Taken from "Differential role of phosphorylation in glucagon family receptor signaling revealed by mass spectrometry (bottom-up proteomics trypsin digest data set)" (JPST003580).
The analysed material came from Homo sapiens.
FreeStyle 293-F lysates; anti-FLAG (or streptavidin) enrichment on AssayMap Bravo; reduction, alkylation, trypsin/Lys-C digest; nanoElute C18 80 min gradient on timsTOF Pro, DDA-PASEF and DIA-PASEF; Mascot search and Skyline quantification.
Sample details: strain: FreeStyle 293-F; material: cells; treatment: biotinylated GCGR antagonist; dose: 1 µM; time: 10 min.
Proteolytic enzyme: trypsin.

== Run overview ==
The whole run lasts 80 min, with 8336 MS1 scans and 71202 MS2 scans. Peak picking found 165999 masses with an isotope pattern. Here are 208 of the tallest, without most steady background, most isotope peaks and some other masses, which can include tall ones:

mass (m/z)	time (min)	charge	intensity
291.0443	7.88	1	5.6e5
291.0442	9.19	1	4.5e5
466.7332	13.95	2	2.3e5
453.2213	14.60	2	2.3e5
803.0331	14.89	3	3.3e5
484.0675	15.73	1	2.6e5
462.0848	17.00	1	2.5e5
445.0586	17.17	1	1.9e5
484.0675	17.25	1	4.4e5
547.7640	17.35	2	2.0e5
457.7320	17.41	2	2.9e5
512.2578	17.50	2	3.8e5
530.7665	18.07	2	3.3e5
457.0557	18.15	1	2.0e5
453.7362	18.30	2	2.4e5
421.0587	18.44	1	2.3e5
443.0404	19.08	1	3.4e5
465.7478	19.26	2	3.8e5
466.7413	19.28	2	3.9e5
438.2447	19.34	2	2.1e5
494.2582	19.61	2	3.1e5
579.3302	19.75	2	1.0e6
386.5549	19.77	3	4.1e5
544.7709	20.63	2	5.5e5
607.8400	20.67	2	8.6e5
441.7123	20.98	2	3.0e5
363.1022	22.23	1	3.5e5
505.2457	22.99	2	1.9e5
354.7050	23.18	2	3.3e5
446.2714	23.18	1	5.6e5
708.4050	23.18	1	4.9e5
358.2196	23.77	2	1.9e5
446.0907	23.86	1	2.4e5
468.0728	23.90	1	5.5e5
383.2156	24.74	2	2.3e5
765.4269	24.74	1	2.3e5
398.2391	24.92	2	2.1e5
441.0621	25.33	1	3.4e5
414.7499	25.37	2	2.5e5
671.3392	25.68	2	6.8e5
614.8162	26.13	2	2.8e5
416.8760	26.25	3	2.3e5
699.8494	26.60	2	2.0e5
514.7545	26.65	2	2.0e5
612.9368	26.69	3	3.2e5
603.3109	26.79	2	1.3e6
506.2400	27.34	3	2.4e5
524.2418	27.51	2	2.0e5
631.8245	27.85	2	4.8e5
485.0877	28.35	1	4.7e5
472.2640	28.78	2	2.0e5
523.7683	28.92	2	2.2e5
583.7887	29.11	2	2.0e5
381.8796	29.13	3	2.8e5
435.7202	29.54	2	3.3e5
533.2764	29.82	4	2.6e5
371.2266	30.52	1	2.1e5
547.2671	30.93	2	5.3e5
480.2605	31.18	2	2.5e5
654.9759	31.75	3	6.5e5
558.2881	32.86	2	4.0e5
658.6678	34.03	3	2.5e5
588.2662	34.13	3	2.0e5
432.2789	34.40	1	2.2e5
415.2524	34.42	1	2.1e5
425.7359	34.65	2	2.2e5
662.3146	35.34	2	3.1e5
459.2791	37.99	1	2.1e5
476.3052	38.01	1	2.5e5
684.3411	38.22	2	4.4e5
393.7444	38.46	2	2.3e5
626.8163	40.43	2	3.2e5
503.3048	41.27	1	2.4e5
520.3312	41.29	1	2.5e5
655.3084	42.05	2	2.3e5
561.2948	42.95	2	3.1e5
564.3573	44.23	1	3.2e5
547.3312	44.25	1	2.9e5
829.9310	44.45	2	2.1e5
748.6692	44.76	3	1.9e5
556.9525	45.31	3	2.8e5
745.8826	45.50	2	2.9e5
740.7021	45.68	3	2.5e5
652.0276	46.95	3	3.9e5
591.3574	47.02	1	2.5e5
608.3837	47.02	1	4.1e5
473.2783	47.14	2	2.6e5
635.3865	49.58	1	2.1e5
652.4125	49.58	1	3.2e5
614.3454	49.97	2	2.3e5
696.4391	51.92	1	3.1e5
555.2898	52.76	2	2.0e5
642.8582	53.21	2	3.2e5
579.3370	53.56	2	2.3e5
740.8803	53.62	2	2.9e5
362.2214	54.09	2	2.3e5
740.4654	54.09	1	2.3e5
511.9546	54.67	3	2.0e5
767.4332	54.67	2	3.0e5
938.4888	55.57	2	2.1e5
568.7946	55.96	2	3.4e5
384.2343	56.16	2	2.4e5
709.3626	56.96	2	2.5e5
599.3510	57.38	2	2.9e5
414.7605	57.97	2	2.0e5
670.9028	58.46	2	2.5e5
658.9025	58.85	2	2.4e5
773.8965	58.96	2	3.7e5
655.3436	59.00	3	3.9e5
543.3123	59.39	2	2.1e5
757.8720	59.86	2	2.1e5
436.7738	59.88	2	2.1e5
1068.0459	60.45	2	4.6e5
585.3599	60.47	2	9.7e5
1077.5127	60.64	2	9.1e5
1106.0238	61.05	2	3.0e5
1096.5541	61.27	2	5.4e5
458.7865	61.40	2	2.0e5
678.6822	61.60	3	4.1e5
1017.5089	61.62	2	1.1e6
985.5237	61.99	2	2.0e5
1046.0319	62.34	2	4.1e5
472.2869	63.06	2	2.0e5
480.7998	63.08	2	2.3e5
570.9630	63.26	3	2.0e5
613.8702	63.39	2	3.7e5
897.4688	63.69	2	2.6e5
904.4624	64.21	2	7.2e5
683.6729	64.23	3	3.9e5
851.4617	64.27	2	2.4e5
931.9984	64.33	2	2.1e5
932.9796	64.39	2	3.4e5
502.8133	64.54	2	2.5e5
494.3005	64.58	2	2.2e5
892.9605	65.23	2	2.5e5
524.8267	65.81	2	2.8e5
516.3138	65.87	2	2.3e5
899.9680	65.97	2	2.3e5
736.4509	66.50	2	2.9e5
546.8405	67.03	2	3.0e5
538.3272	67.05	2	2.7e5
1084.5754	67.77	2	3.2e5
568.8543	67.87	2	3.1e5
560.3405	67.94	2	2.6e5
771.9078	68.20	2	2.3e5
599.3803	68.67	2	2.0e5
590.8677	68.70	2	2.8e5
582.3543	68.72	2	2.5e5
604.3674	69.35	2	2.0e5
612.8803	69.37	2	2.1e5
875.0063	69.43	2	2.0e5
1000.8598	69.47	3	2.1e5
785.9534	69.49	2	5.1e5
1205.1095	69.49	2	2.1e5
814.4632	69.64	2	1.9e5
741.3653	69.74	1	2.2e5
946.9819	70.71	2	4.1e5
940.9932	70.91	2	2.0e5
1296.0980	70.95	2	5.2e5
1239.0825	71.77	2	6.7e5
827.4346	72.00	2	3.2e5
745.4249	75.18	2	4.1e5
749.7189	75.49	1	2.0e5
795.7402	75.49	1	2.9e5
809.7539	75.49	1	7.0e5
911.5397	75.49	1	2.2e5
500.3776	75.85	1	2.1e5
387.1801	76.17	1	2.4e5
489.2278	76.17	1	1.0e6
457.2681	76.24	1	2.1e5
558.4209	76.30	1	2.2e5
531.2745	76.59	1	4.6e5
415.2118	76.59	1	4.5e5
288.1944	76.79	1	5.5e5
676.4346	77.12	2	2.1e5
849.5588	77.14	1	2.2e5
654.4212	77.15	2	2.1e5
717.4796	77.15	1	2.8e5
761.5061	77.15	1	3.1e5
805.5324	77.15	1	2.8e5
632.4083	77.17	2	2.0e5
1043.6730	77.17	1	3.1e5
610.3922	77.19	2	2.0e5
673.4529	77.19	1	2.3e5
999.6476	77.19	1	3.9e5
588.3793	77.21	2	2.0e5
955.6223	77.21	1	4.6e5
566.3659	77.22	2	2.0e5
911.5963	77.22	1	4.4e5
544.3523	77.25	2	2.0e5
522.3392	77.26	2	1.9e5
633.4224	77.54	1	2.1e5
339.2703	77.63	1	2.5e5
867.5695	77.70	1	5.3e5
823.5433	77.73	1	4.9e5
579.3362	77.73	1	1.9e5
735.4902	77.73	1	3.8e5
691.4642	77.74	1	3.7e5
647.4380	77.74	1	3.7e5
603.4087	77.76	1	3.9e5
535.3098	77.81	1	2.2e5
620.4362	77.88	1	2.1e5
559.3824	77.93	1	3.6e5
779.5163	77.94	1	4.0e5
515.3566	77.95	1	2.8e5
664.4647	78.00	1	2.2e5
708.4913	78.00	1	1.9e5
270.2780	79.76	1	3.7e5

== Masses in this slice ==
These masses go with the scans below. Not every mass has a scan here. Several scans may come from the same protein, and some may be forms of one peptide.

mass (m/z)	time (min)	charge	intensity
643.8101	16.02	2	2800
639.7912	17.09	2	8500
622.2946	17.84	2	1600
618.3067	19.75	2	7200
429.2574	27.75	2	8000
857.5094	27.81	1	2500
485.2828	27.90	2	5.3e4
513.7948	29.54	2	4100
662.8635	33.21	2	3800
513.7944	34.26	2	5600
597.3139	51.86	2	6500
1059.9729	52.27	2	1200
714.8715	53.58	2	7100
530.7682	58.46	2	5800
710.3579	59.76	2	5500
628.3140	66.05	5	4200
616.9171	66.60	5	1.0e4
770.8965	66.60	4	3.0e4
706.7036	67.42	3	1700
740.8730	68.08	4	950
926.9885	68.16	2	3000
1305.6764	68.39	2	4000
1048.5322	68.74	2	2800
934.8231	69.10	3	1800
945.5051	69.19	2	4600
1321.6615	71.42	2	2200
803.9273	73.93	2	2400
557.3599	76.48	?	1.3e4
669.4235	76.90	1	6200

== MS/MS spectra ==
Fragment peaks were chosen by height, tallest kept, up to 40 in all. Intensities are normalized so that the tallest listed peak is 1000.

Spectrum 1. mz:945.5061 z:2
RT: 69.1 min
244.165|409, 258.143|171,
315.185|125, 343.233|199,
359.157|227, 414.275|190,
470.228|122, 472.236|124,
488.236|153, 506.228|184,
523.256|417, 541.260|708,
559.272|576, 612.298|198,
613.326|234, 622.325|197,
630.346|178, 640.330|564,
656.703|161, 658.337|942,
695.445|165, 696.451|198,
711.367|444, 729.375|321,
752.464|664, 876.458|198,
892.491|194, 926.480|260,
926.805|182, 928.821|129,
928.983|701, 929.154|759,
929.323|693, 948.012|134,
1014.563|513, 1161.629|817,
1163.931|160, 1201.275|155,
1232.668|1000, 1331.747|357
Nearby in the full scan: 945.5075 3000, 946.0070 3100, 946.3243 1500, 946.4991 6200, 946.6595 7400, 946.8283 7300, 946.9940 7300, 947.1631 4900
ID: SLGETAVAFDFGPLAAVPK
Estimated confidence: 0.99
Matched peaks: 1232.668 -> y12, 658.337 -> b7, 1161.629 -> y11, 541.260 -> b6-H2O, 752.464 -> y8, 559.272 -> b6, 640.330 -> b7-H2O, 1014.563 -> y10, 711.367 -> b8-H2O, 244.165 -> y2, 1331.747 -> y13, 729.375 -> b8, 359.157 -> int. GETA, 343.233 -> y3, 414.275 -> y4, 630.346 -> a7, 258.143 -> b3, 695.445 -> y7, 488.236 -> b5, 470.228 -> b5-H2O

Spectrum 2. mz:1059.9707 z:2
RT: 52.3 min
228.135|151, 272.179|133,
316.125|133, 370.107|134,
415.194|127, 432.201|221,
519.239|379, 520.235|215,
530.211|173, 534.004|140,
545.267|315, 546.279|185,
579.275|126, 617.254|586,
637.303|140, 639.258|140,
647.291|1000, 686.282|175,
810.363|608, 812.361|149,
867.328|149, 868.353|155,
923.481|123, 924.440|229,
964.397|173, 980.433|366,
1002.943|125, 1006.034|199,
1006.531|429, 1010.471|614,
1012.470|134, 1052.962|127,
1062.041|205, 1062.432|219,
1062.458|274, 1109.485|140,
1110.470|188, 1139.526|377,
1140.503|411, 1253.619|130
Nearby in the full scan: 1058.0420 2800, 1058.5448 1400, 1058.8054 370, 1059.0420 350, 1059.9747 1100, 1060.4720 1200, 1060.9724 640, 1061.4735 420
ID: NSNVDSSYLESLYQSC(+57.02)PR
Estimated confidence: 0.99
Matched peaks: 647.291 -> y5, 1010.471 -> y8, 810.363 -> y6, 617.254 -> b6, 519.239 -> y4, 1139.526 -> y9, 980.433 -> b9, 432.201 -> y3, 686.282 -> b7-H2O, 530.211 -> b5, 1109.485 -> b10, 316.125 -> b3, 415.194 -> b4, 1002.943 -> y17++

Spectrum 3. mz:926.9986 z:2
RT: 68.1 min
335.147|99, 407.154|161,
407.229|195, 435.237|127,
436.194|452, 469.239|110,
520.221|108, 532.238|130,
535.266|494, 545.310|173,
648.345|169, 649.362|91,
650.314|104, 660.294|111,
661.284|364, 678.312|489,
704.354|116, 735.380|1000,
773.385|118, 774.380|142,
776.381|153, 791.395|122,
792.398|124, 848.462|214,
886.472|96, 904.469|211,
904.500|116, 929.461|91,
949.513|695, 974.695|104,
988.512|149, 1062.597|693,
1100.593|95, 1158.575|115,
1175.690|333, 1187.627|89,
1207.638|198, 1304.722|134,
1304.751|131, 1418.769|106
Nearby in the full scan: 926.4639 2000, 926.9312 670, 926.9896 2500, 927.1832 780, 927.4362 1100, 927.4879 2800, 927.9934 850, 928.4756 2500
ID: SLAYNEIITISLVTC(+57.02)R
Estimated confidence: 0.99
Matched peaks: 735.380 -> y6, 949.513 -> y8, 1062.597 -> y9, 535.266 -> y4, 678.312 -> b6, 436.194 -> y3, 661.284 -> b6-NH3, 1175.690 -> y10, 848.462 -> y7, 904.469 -> b8, 648.345 -> y5, 407.154 -> int. YNE, 988.512 -> b9-NH3, 774.380 -> b7-NH3, 1304.722 -> y11, 532.238 -> b5-NH3, 792.398 -> b7 M+1, 791.395 -> b7, 773.385 -> b7-H2O, 660.294 -> b6-H2O, 1418.769 -> y12, 650.314 -> a6, 335.147 -> y2, 886.472 -> b8-H2O, 1100.593 -> b10-H2O, 1187.627 -> b11-H2O

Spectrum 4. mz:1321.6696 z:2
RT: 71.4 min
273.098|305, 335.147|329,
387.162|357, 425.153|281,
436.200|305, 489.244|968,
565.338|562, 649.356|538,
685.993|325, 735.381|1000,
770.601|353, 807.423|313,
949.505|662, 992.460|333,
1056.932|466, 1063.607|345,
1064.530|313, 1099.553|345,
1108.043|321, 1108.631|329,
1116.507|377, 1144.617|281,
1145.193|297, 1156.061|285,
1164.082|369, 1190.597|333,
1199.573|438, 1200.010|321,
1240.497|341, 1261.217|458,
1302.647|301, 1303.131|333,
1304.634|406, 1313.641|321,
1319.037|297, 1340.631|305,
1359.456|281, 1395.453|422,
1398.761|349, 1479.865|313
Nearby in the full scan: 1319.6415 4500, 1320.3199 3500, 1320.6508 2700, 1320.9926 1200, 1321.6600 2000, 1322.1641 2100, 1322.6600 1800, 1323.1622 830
Compared with scan 3, the neutral mass is about 789.34 Da heavier. Recurring here: that scan's y2, y3, y6 and y8.
ID: GSGMIAGESSLAYNEIITISLVTC(+57.02)R
Estimated confidence: 0.60
Matched peaks: 735.381 -> y6, 949.505 -> y8, 335.147 -> y2, 436.200 -> y3

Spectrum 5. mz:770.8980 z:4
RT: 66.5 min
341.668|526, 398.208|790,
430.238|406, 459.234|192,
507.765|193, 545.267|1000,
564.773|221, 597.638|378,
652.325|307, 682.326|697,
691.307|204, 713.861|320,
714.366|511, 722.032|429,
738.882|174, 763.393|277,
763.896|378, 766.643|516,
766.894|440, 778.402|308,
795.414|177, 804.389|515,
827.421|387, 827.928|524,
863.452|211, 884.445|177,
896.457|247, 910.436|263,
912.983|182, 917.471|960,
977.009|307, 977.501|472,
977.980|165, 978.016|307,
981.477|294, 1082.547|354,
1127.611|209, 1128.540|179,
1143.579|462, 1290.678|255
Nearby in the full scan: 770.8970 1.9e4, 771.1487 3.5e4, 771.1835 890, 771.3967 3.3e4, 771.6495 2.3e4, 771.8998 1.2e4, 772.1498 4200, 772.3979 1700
ID: EREEFLIPIYHQVAVQFADLHDTPGR
Estimated confidence: 0.99
Matched peaks: 545.267 -> y5, 917.471 -> b7, 398.208 -> y7++, 682.326 -> y6, 341.668 -> y6++, 827.928 -> b13++, 766.643 -> prec-NH3++++, 804.389 -> b6, 714.366 -> b11++, 1143.579 -> b19++, 766.894 -> prec-NH3++++ M+1, 722.032 -> y19+++, 430.238 -> y4, 827.421 -> y15++, 763.896 -> y14++ M+1, 597.638 -> y16+++, 1082.547 -> y19++, 713.861 -> y13++, 778.402 -> b12++, 977.009 -> b16++, 981.477 -> y9, 763.393 -> y14++, 910.436 -> y8, 1290.678 -> b10, 564.773 -> y10++, 863.452 -> b14++, 1127.611 -> b9, 691.307 -> b5, 507.765 -> b8++, 459.234 -> b7++, 912.983 -> b15++, 1128.540 -> y10, 795.414 -> y7, 884.445 -> b22+++

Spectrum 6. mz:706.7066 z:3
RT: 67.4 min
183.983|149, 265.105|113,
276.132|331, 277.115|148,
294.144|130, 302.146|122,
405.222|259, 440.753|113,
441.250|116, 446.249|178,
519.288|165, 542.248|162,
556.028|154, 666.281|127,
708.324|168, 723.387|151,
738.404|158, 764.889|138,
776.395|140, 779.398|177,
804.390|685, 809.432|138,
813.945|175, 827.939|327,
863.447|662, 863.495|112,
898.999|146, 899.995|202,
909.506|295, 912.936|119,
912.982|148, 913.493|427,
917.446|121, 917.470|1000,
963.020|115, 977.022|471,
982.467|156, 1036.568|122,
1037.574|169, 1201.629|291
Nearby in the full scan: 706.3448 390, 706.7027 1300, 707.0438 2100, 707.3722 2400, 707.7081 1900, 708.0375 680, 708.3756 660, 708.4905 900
Relative to scan 5, the neutral mass is about 962.46 Da lighter. Recurring here: that scan's b6, b7, b13++, b14++, b15++ and b16++.
ID: EREEFLIPIYHQVAVQF
Estimated confidence: 0.90
Matched peaks: 917.470 -> b7, 804.390 -> b6, 863.447 -> b14++, 977.022 -> b16++, 276.132 -> y2-H2O, 827.939 -> b13++, 1201.629 -> y10, 277.115 -> y2-NH3, 912.982 -> b15++, 776.395 -> a6, 294.144 -> y2

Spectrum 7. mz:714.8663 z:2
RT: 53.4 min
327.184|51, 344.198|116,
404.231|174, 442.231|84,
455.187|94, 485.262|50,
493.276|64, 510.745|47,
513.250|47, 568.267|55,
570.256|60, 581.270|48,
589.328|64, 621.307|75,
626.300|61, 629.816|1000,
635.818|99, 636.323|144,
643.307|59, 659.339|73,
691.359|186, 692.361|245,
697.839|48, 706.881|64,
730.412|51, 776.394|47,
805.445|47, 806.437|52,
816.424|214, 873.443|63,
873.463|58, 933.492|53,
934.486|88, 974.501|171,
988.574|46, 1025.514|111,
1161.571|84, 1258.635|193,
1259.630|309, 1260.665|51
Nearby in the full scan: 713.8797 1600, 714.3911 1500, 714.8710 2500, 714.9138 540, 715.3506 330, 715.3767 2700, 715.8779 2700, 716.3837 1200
ID: (+57.02)-LPGGNEIGMVAWK
Estimated confidence: 0.40
Matched peaks: 629.816 -> y12++, 1258.635 -> y12, 691.359 -> y6, 404.231 -> y3, 1025.514 -> b10, 455.187 -> int. PGGNE, 1161.571 -> y11, 621.307 -> y12-NH3++, 933.492 -> y8

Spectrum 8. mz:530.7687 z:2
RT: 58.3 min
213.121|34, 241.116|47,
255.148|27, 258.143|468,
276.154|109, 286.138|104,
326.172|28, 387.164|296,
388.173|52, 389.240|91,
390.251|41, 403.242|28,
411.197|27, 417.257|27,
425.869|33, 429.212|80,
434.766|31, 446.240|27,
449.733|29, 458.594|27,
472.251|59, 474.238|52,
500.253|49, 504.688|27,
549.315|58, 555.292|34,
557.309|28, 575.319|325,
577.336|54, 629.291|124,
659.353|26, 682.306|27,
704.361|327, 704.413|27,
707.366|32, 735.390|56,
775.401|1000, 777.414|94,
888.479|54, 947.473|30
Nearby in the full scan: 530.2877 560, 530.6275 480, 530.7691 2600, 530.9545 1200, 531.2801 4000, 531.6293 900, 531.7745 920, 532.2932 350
ID: (+57.02)-DLAEWLEK
Estimated confidence: 0.85
Matched peaks: 775.401 -> y6, 258.143 -> a2, 704.361 -> y5, 575.319 -> y4, 387.164 -> int. AEW, 276.154 -> y2, 286.138 -> b2, 389.240 -> y3, 429.212 -> int. EWL, 888.479 -> y7, 500.253 -> int. LAEW, 557.309 -> y4-H2O

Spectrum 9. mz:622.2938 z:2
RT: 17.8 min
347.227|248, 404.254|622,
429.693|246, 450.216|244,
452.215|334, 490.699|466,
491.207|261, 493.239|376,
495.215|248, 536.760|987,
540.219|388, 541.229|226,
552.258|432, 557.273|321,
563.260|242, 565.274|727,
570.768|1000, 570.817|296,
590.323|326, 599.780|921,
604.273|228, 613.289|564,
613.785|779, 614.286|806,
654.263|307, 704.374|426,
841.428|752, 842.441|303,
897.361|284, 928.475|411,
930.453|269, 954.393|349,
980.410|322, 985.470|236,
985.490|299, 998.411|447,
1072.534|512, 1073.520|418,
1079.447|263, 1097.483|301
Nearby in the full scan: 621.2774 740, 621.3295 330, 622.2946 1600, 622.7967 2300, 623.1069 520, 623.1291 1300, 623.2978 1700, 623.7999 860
ID: (+57.02)-GGSGSHNWGTVK
Estimated confidence: 0.80
Matched peaks: 536.760 -> y10++, 614.286 -> prec-NH3++ M+1, 613.785 -> prec-NH3++, 841.428 -> y7, 565.274 -> y11++, 404.254 -> y4, 613.289 -> prec-H2O++, 1072.534 -> y10, 490.699 -> b10-H2O++, 998.411 -> b10, 704.374 -> y6, 928.475 -> y8, 540.219 -> b6, 493.239 -> y9++, 590.323 -> y5, 980.410 -> b10-H2O, 654.263 -> b7, 1097.483 -> b11, 985.490 -> y9, 897.361 -> b9, 1079.447 -> b11-H2O, 347.227 -> y3, 495.215 -> int. HNWG

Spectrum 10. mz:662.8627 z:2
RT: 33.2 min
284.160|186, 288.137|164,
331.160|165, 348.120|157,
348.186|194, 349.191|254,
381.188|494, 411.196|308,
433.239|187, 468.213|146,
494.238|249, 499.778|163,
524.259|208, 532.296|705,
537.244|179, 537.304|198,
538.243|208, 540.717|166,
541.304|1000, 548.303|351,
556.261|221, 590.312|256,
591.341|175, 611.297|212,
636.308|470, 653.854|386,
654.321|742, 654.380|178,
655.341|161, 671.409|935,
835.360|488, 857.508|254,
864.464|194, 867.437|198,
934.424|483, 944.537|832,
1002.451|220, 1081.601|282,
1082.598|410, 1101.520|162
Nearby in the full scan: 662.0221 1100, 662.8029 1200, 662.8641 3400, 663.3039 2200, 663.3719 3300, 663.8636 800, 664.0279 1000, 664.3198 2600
ID: (+57.02)-SVHSSVPLLNSK
Estimated confidence: 0.70
Matched peaks: 541.304 -> y10++, 671.409 -> y6, 944.537 -> y9, 654.321 -> b6, 532.296 -> y10-H2O++, 381.188 -> b3, 636.308 -> b6-H2O, 653.854 -> prec-H2O++, 411.196 -> int. VHSS, 1081.601 -> y10, 857.508 -> y8, 348.186 -> y3, 864.464 -> b8, 284.160 -> int. SVP, 537.244 -> b5-H2O, 654.380 -> y6-NH3, 331.160 -> y3-NH3

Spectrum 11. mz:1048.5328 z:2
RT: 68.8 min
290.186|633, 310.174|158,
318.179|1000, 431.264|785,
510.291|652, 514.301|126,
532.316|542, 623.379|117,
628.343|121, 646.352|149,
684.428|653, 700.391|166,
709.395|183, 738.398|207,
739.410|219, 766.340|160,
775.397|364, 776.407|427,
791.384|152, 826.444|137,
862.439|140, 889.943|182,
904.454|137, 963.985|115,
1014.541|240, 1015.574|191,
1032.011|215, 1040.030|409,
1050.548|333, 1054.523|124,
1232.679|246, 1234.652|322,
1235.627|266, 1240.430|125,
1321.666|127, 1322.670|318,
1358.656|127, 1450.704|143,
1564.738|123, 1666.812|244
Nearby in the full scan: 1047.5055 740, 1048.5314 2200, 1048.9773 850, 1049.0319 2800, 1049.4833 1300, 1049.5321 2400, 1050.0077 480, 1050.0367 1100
ID: (+57.02)-LFLTNESGYYLDISLYK
Estimated confidence: 0.35
Also possible: (+57.02)-LFITNESGYYLDISLYK (0.35)
Mass alone cannot separate the I and L versions.
Matched peaks for the leading candidate: 318.179 -> b2, 431.264 -> b3, 510.291 -> y4, 290.186 -> a2, 532.316 -> b4, 1040.030 -> prec-NH3++, 775.397 -> b6, 1014.541 -> y8, 738.398 -> y6, 889.943 -> y15++, 310.174 -> y2, 646.352 -> b5, 1450.704 -> y12, 862.439 -> b7, 1321.666 -> y11, 1358.656 -> b11, 514.301 -> b4-H2O, 1564.738 -> y13, 628.343 -> b5-H2O, 623.379 -> y5

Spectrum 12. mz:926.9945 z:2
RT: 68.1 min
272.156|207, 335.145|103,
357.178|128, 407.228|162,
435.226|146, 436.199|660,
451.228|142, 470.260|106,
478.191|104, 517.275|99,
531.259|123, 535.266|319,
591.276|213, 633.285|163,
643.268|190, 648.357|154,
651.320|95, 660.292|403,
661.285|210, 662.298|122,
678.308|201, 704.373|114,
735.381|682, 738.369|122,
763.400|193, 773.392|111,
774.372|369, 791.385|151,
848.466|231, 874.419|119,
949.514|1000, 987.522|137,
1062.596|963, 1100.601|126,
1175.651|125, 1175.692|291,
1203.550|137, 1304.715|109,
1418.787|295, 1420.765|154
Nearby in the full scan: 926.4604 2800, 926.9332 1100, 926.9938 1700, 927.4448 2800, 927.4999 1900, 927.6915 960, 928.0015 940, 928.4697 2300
Same precursor as scan 3 and at about the same time. Recurring here: scan 3's y5, y6, y7, y8, y9, y10, y11 and y12.
ID: SLAYNEIITISLVTC(+57.02)R
Estimated confidence: 0.99
Matched peaks: 949.514 -> y8, 1062.596 -> y9, 735.381 -> y6, 436.199 -> y3, 660.292 -> b6-H2O, 774.372 -> b7-NH3, 535.266 -> y4, 1418.787 -> y12, 1175.692 -> y10, 848.466 -> y7, 661.285 -> b6-NH3, 272.156 -> b3, 678.308 -> b6, 763.400 -> a7, 407.228 -> a4, 648.357 -> y5, 791.385 -> b7, 435.226 -> b4, 987.522 -> b9-H2O, 357.178 -> int. NEI, 1100.601 -> b10-H2O, 531.259 -> b5-H2O, 773.392 -> b7-H2O, 1304.715 -> y11, 470.260 -> int. NEII, 478.191 -> int. AYNE, 335.145 -> y2

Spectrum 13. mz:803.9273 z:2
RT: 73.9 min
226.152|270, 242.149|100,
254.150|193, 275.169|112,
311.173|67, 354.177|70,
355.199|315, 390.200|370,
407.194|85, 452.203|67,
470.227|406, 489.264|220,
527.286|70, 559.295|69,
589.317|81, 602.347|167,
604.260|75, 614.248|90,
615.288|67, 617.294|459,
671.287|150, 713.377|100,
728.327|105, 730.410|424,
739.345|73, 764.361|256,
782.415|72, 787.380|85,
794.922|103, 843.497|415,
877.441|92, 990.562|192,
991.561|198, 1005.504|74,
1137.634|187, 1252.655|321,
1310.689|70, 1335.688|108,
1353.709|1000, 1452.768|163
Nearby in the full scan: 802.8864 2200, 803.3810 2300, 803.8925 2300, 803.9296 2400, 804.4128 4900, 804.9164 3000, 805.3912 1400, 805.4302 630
ID: QQEQLHLQLLTQQ
Estimated confidence: 0.35
Matched peaks: 730.410 -> y6, 843.497 -> y7, 764.361 -> b6, 489.264 -> y4, 602.347 -> y5, 794.922 -> prec-H2O++, 713.377 -> y6-NH3, 877.441 -> b7, 1005.504 -> b8

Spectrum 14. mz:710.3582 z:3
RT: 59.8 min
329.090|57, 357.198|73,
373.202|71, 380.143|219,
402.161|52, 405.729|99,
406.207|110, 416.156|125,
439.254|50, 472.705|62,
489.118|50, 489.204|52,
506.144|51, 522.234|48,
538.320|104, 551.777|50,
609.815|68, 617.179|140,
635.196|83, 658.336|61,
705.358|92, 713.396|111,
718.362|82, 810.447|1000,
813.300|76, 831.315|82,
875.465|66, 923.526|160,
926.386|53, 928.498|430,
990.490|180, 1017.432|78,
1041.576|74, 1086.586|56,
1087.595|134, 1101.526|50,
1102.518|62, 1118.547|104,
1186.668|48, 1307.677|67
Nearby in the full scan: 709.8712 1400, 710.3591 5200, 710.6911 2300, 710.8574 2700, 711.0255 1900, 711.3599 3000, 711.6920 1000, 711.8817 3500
ID: (+57.02)-EC(+57.02)C(+57.02)QPVLVYIPPQAELR
Estimated confidence: 0.30
Also possible: E(+57.02)C(+57.02)C(+57.02)QPVLVYIPPQAELR (0.10)
Localization is not certain.
Matched peaks for the leading candidate: 810.447 -> y7, 923.526 -> y8, 617.179 -> b4-H2O, 713.396 -> y6, 405.729 -> y7++, 635.196 -> b4, 831.315 -> b6, 813.300 -> b6-H2O, 357.198 -> y6++, 329.090 -> b2-H2O, 1086.586 -> y9, 926.386 -> b7-H2O, 489.118 -> b3-H2O

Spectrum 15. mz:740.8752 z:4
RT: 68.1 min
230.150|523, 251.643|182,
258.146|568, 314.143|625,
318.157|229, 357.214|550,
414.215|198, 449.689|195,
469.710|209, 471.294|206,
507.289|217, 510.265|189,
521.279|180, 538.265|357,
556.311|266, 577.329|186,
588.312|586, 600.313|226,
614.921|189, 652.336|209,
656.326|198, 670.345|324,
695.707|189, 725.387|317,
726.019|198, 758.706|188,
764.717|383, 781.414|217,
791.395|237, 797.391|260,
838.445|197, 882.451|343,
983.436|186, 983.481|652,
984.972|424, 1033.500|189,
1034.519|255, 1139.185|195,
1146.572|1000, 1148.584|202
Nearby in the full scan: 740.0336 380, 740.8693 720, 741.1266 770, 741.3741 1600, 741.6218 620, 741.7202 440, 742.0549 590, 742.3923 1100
ID: (+57.02)-SLVQANPEVAMDSIIHMTQHISPTQR
Estimated confidence: 0.40
Matched peaks: 983.481 -> y17++, 314.143 -> int. QAN, 588.312 -> y5, 258.146 -> b2, 357.214 -> b3, 230.150 -> a2, 882.451 -> y15++, 670.345 -> b6, 556.311 -> b5, 781.414 -> y13++, 652.336 -> b6-H2O, 838.445 -> y7, 521.279 -> y13+++

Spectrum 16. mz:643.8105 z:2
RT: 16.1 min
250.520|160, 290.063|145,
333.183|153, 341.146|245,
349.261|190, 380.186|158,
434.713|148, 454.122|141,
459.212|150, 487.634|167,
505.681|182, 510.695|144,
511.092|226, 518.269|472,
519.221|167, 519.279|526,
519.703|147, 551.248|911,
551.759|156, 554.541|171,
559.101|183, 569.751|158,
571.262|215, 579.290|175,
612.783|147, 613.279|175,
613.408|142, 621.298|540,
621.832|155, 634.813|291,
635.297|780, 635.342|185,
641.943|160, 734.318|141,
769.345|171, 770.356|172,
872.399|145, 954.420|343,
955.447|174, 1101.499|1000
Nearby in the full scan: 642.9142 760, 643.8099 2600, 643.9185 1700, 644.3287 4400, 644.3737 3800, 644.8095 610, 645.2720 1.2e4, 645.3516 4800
ID: (+57.02)-KPNEGADGQWK
Estimated confidence: 0.25
Matched peaks: 1101.499 -> y10, 551.248 -> y10++, 635.297 -> prec-NH3++, 518.269 -> y4, 954.420 -> b9, 341.146 -> int. PNE, 769.345 -> b7, 380.186 -> b3-NH3

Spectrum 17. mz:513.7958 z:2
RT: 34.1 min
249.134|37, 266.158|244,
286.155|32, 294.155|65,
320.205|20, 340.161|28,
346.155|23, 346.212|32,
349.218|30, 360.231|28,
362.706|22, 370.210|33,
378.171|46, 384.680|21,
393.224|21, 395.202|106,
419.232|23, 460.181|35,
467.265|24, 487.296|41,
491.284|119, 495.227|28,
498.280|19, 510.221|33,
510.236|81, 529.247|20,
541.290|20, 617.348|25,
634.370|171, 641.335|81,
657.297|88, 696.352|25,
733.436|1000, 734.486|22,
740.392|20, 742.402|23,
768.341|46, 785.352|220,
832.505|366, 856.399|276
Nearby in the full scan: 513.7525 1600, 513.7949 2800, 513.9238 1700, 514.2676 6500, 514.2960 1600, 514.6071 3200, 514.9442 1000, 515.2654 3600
ID: (+57.02)-HVVFIAQR
Estimated confidence: 0.65
Also possible: H(+57.02)VVFIAQR (0.25)
Localization is not certain.
Matched peaks for the leading candidate: 733.436 -> y6, 832.505 -> y7, 266.158 -> a2, 634.370 -> y5, 294.155 -> b2, 487.296 -> y4, 286.155 -> y2-NH3, 346.212 -> int. VVF, 617.348 -> y5-NH3, 362.706 -> b6++, 393.224 -> b3

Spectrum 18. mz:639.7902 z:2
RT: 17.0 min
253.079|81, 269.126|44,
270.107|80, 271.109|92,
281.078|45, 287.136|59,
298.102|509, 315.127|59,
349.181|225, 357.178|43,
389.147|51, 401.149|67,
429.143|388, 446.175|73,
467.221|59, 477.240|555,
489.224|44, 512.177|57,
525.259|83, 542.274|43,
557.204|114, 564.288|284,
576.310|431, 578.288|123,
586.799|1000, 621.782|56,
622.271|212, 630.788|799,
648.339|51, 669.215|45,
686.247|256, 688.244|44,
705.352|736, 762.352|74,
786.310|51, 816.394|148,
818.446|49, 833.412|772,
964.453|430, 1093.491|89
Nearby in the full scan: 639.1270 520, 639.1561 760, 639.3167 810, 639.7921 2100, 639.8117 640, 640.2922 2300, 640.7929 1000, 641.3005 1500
ID: (+57.02)-QEMQEVQSSR
Estimated confidence: 0.30
Also possible: QE(+57.02)MQEVQSSR (0.15)
Localization is not certain.
Matched peaks for the leading candidate: 630.788 -> prec-H2O++, 833.412 -> y7, 705.352 -> y6, 477.240 -> y4, 298.102 -> b2-NH3, 576.310 -> y5, 964.453 -> y8, 429.143 -> b3-NH3, 686.247 -> b5-NH3, 349.181 -> y3, 816.394 -> y7-NH3, 557.204 -> b4-NH3, 1093.491 -> y9, 446.175 -> b3, 315.127 -> b2, 287.136 -> a2, 389.147 -> int. EMQ, 357.178 -> int. QEV

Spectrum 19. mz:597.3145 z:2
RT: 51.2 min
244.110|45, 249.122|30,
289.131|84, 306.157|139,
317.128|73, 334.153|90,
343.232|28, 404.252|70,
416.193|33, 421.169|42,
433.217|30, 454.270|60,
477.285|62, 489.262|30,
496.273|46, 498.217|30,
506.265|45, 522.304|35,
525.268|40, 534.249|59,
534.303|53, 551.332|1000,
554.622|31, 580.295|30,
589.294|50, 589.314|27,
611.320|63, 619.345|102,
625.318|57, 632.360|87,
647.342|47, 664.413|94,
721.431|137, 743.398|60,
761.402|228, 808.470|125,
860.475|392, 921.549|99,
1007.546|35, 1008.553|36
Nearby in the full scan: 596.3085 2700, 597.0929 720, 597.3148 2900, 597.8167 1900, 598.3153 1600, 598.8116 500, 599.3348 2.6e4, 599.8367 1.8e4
ID: WFVEVEGTVK
Estimated confidence: 0.99
Matched peaks: 860.475 -> y8, 761.402 -> y7, 306.157 -> a2, 334.153 -> b2, 632.360 -> y6, 404.252 -> y4, 743.398 -> y7-H2O, 1008.553 -> y9 M+1, 1007.546 -> y9, 433.217 -> b3

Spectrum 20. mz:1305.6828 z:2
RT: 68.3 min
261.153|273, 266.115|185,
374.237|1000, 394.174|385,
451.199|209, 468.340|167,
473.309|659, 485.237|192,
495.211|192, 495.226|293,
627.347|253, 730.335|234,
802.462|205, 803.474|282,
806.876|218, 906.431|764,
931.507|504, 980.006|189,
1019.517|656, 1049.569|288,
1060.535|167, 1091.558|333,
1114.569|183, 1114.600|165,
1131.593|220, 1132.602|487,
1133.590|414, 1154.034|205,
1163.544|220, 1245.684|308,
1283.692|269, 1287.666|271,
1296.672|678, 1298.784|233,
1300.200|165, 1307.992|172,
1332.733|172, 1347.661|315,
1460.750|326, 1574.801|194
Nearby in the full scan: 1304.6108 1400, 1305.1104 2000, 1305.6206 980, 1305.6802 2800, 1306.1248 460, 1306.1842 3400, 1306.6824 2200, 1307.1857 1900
ID: no peptide assigned

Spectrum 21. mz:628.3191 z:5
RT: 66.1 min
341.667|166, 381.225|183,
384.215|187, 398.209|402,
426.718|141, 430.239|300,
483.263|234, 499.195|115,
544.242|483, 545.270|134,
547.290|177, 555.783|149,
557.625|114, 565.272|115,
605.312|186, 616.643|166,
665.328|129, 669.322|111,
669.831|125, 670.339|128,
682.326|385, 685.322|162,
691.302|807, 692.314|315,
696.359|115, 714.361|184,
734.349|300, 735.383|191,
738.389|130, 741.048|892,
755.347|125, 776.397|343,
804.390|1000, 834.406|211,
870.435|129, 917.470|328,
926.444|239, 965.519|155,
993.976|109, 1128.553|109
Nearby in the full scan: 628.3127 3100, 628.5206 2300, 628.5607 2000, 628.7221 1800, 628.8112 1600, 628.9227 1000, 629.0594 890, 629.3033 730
ID: EREEFLIPIYH(+57.02)QVAVQFADLHDTPGR
Estimated confidence: 0.30
Matched peaks: 804.390 -> b6, 741.048 -> y19+++, 691.302 -> b5, 544.242 -> b4, 398.209 -> y7++, 682.326 -> y6, 776.397 -> a6, 917.470 -> b7, 430.239 -> y4, 341.667 -> y6++, 616.643 -> y16+++, 545.270 -> y5, 670.339 -> y12-NH3++ M+1, 669.831 -> y12-NH3++, 669.322 -> y12-H2O++, 1128.553 -> y10

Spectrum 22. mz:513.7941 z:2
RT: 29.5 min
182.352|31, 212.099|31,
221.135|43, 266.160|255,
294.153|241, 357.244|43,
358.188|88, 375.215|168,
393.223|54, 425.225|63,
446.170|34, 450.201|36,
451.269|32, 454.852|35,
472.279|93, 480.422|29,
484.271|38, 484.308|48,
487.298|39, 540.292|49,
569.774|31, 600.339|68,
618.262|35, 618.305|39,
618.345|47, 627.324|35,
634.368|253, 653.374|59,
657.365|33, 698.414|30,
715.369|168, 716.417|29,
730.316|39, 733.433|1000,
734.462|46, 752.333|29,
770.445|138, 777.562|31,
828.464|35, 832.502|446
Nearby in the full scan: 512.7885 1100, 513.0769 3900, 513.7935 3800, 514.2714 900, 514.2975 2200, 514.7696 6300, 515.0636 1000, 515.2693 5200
ID: H(+57.02)VVFIAQR
Estimated confidence: 0.65
Also possible: (+57.02)-HVVFIAQR (0.25)
Localization is not certain.
Matched peaks for the leading candidate: 733.433 -> y6, 832.502 -> y7, 266.160 -> a2, 634.368 -> y5, 294.153 -> b2, 375.215 -> b3-H2O, 653.374 -> b5, 393.223 -> b3, 540.292 -> b4, 487.298 -> y4

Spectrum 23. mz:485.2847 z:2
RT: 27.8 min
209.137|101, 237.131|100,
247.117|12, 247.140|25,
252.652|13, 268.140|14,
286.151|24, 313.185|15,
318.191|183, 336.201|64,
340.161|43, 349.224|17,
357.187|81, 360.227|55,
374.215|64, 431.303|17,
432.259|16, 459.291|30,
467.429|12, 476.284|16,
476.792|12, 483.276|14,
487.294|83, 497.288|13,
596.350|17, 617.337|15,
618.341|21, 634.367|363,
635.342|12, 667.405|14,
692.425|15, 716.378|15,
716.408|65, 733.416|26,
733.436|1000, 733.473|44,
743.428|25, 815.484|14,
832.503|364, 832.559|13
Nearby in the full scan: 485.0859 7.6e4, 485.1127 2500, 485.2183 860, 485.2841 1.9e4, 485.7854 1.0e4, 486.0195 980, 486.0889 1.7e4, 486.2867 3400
ID: HVVFIAQR
Estimated confidence: 0.99
Matched peaks: 733.436 -> y6, 832.503 -> y7, 634.367 -> y5, 318.191 -> b3-H2O, 209.137 -> a2, 237.131 -> b2, 487.294 -> y4, 357.187 -> y3-NH3, 716.408 -> y6-NH3, 374.215 -> y3, 336.201 -> b3, 360.227 -> int. VFI, 286.151 -> y2-NH3, 596.350 -> b5, 476.284 -> prec-H2O++, 313.185 -> int. IAQ, 617.337 -> y5-NH3, 815.484 -> y7-NH3, 667.405 -> b6, 483.276 -> b4

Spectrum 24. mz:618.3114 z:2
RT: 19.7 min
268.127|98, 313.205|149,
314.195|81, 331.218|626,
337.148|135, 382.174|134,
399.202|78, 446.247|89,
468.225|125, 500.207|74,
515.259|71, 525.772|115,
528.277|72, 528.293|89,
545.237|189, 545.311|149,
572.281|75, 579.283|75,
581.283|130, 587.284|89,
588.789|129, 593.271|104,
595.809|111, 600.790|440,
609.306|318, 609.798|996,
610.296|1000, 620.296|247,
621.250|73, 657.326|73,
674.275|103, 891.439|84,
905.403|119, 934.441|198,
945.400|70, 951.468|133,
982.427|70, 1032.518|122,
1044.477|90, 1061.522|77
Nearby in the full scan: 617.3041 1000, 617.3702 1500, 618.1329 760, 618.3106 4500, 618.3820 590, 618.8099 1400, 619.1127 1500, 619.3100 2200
ID: (+57.02)-QVNYEVDRR
Estimated confidence: 0.75
Matched peaks: 610.296 -> prec-NH3++ M+1, 609.798 -> prec-NH3++, 331.218 -> y2, 609.306 -> prec-H2O++, 934.441 -> y7-NH3, 545.237 -> b4-NH3, 545.311 -> y4, 382.174 -> b3-NH3, 951.468 -> y7, 1032.518 -> y8-H2O, 905.403 -> b7, 525.772 -> y8++, 674.275 -> b5-NH3, 268.127 -> b2-NH3, 1044.477 -> b8-NH3, 446.247 -> y3, 528.293 -> y4-NH3, 314.195 -> y2-NH3, 399.202 -> b3, 1061.522 -> b8, 657.326 -> y5-NH3

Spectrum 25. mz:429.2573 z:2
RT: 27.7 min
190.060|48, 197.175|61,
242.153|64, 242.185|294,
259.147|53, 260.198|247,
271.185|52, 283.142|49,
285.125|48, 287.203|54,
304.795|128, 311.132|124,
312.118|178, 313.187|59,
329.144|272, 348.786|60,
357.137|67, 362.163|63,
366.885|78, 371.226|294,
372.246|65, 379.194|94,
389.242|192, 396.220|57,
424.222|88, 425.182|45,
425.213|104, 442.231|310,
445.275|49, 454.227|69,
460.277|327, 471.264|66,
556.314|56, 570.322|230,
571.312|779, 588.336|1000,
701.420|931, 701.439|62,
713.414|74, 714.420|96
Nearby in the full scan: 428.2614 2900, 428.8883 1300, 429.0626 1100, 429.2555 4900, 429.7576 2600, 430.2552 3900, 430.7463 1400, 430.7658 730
ID: (+57.02)-VLQAELK
Estimated confidence: 0.90
Matched peaks: 588.336 -> y5, 701.420 -> y6, 571.312 -> y5-NH3, 460.277 -> y4, 442.231 -> int. LQAE, 371.226 -> y3-H2O, 242.185 -> a2, 329.144 -> int. QAE, 260.198 -> y2, 570.322 -> y5-H2O, 389.242 -> y3, 313.187 -> int. LQA

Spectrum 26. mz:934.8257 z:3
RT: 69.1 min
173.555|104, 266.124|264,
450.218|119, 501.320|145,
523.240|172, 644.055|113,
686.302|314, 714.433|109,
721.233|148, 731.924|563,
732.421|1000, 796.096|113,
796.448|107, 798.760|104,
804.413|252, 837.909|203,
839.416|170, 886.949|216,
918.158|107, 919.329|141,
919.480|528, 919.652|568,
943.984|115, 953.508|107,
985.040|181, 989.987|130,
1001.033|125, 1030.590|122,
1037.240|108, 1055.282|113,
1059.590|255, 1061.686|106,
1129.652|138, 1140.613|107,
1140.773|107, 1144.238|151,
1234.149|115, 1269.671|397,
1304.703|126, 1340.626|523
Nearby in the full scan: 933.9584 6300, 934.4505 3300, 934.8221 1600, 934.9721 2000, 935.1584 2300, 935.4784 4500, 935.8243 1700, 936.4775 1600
ID: H(+57.02)AAWYPSEILDPHVVLLTSDNVIR
Estimated confidence: 0.20
Also possible: (+57.02)-HAAWYPSEILDPHVVLLTSDNVIR (0.15)
Localization is not certain.
Matched peaks for the leading candidate: 732.421 -> y13++ M+1, 731.924 -> y13++, 1340.626 -> b11, 686.302 -> b5, 266.124 -> b2, 804.413 -> y7, 886.949 -> b15++, 523.240 -> b4, 501.320 -> y4, 1129.652 -> y10, 1304.703 -> y23++, 1030.590 -> y9, 1140.613 -> y20++

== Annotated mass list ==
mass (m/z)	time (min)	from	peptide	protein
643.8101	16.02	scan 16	(+57.02)-KPNEGADGQWK (only a guess)	SERBP1, if the peptide is right
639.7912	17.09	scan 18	(+57.02)-QEMQEVQSSR (only a guess)	HNRNPA2B1, if the peptide is right
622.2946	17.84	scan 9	(+57.02)-GGSGSHNWGTVK (uncertain)	SERBP1, if the peptide is right
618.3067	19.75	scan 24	(+57.02)-QVNYEVDRR (uncertain)	ACACA, if the peptide is right
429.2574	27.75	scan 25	(+57.02)-VLQAELK	ACACA
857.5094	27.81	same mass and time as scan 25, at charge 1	(+57.02)-VLQAELK	ACACA
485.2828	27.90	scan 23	HVVFIAQR	RPS7
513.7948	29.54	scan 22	H(+57.02)VVFIAQR (site uncertain)	RPS7
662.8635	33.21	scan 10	(+57.02)-SVHSSVPLLNSK (uncertain)	ACACA, if the peptide is right
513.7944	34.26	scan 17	(+57.02)-HVVFIAQR (site uncertain)	RPS7
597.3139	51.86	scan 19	WFVEVEGTVK	ACACA
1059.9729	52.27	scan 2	NSNVDSSYLESLYQSC(+57.02)PR	ZC3HAV1
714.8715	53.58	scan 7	(+57.02)-LPGGNEIGMVAWK (only a guess)	ACACA, if the peptide is right
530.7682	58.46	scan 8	(+57.02)-DLAEWLEK	ACACA
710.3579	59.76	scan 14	(+57.02)-EC(+57.02)C(+57.02)QPVLVYIPPQAELR (only a guess)	ACACA, if the peptide is right
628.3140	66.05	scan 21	EREEFLIPIYH(+57.02)QVAVQFADLHDTPGR (only a guess)	ACACA, if the peptide is right
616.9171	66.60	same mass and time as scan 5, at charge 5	EREEFLIPIYHQVAVQFADLHDTPGR	ACACA
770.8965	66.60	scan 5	EREEFLIPIYHQVAVQFADLHDTPGR	ACACA
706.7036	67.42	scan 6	EREEFLIPIYHQVAVQF	ACACA
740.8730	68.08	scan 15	(+57.02)-SLVQANPEVAMDSIIHMTQHISPTQR (only a guess)	ACACA, if the peptide is right
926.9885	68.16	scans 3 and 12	SLAYNEIITISLVTC(+57.02)R	ACACA
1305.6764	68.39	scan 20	unlabelled	-
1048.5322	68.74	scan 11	(+57.02)-LFLTNESGYYLDISLYK (only a guess)	ACACA (or a close relative), if the peptide is right
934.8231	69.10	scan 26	H(+57.02)AAWYPSEILDPHVVLLTSDNVIR (only a guess)	NUP88, if the peptide is right
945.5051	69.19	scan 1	SLGETAVAFDFGPLAAVPK	NUP88
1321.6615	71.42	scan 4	GSGMIAGESSLAYNEIITISLVTC(+57.02)R (uncertain)	ACACA, if the peptide is right
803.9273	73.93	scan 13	QQEQLHLQLLTQQ (only a guess)	FOXP4, if the peptide is right
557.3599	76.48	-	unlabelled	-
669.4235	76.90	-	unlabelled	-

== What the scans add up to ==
- Scans 3, 5, 6, 8, 12, 19 and 25: 6 peptides of Acetyl-CoA carboxylase 1 (ACACA, Q13085). These scans cover residues 1508-1514, 1808-1823, 2170-2195, 2251-2260 and 2269-2276 of its 2346 residues. Scans 4, 7, 10, 11, 14, 15, 21 and 24 may belong here too.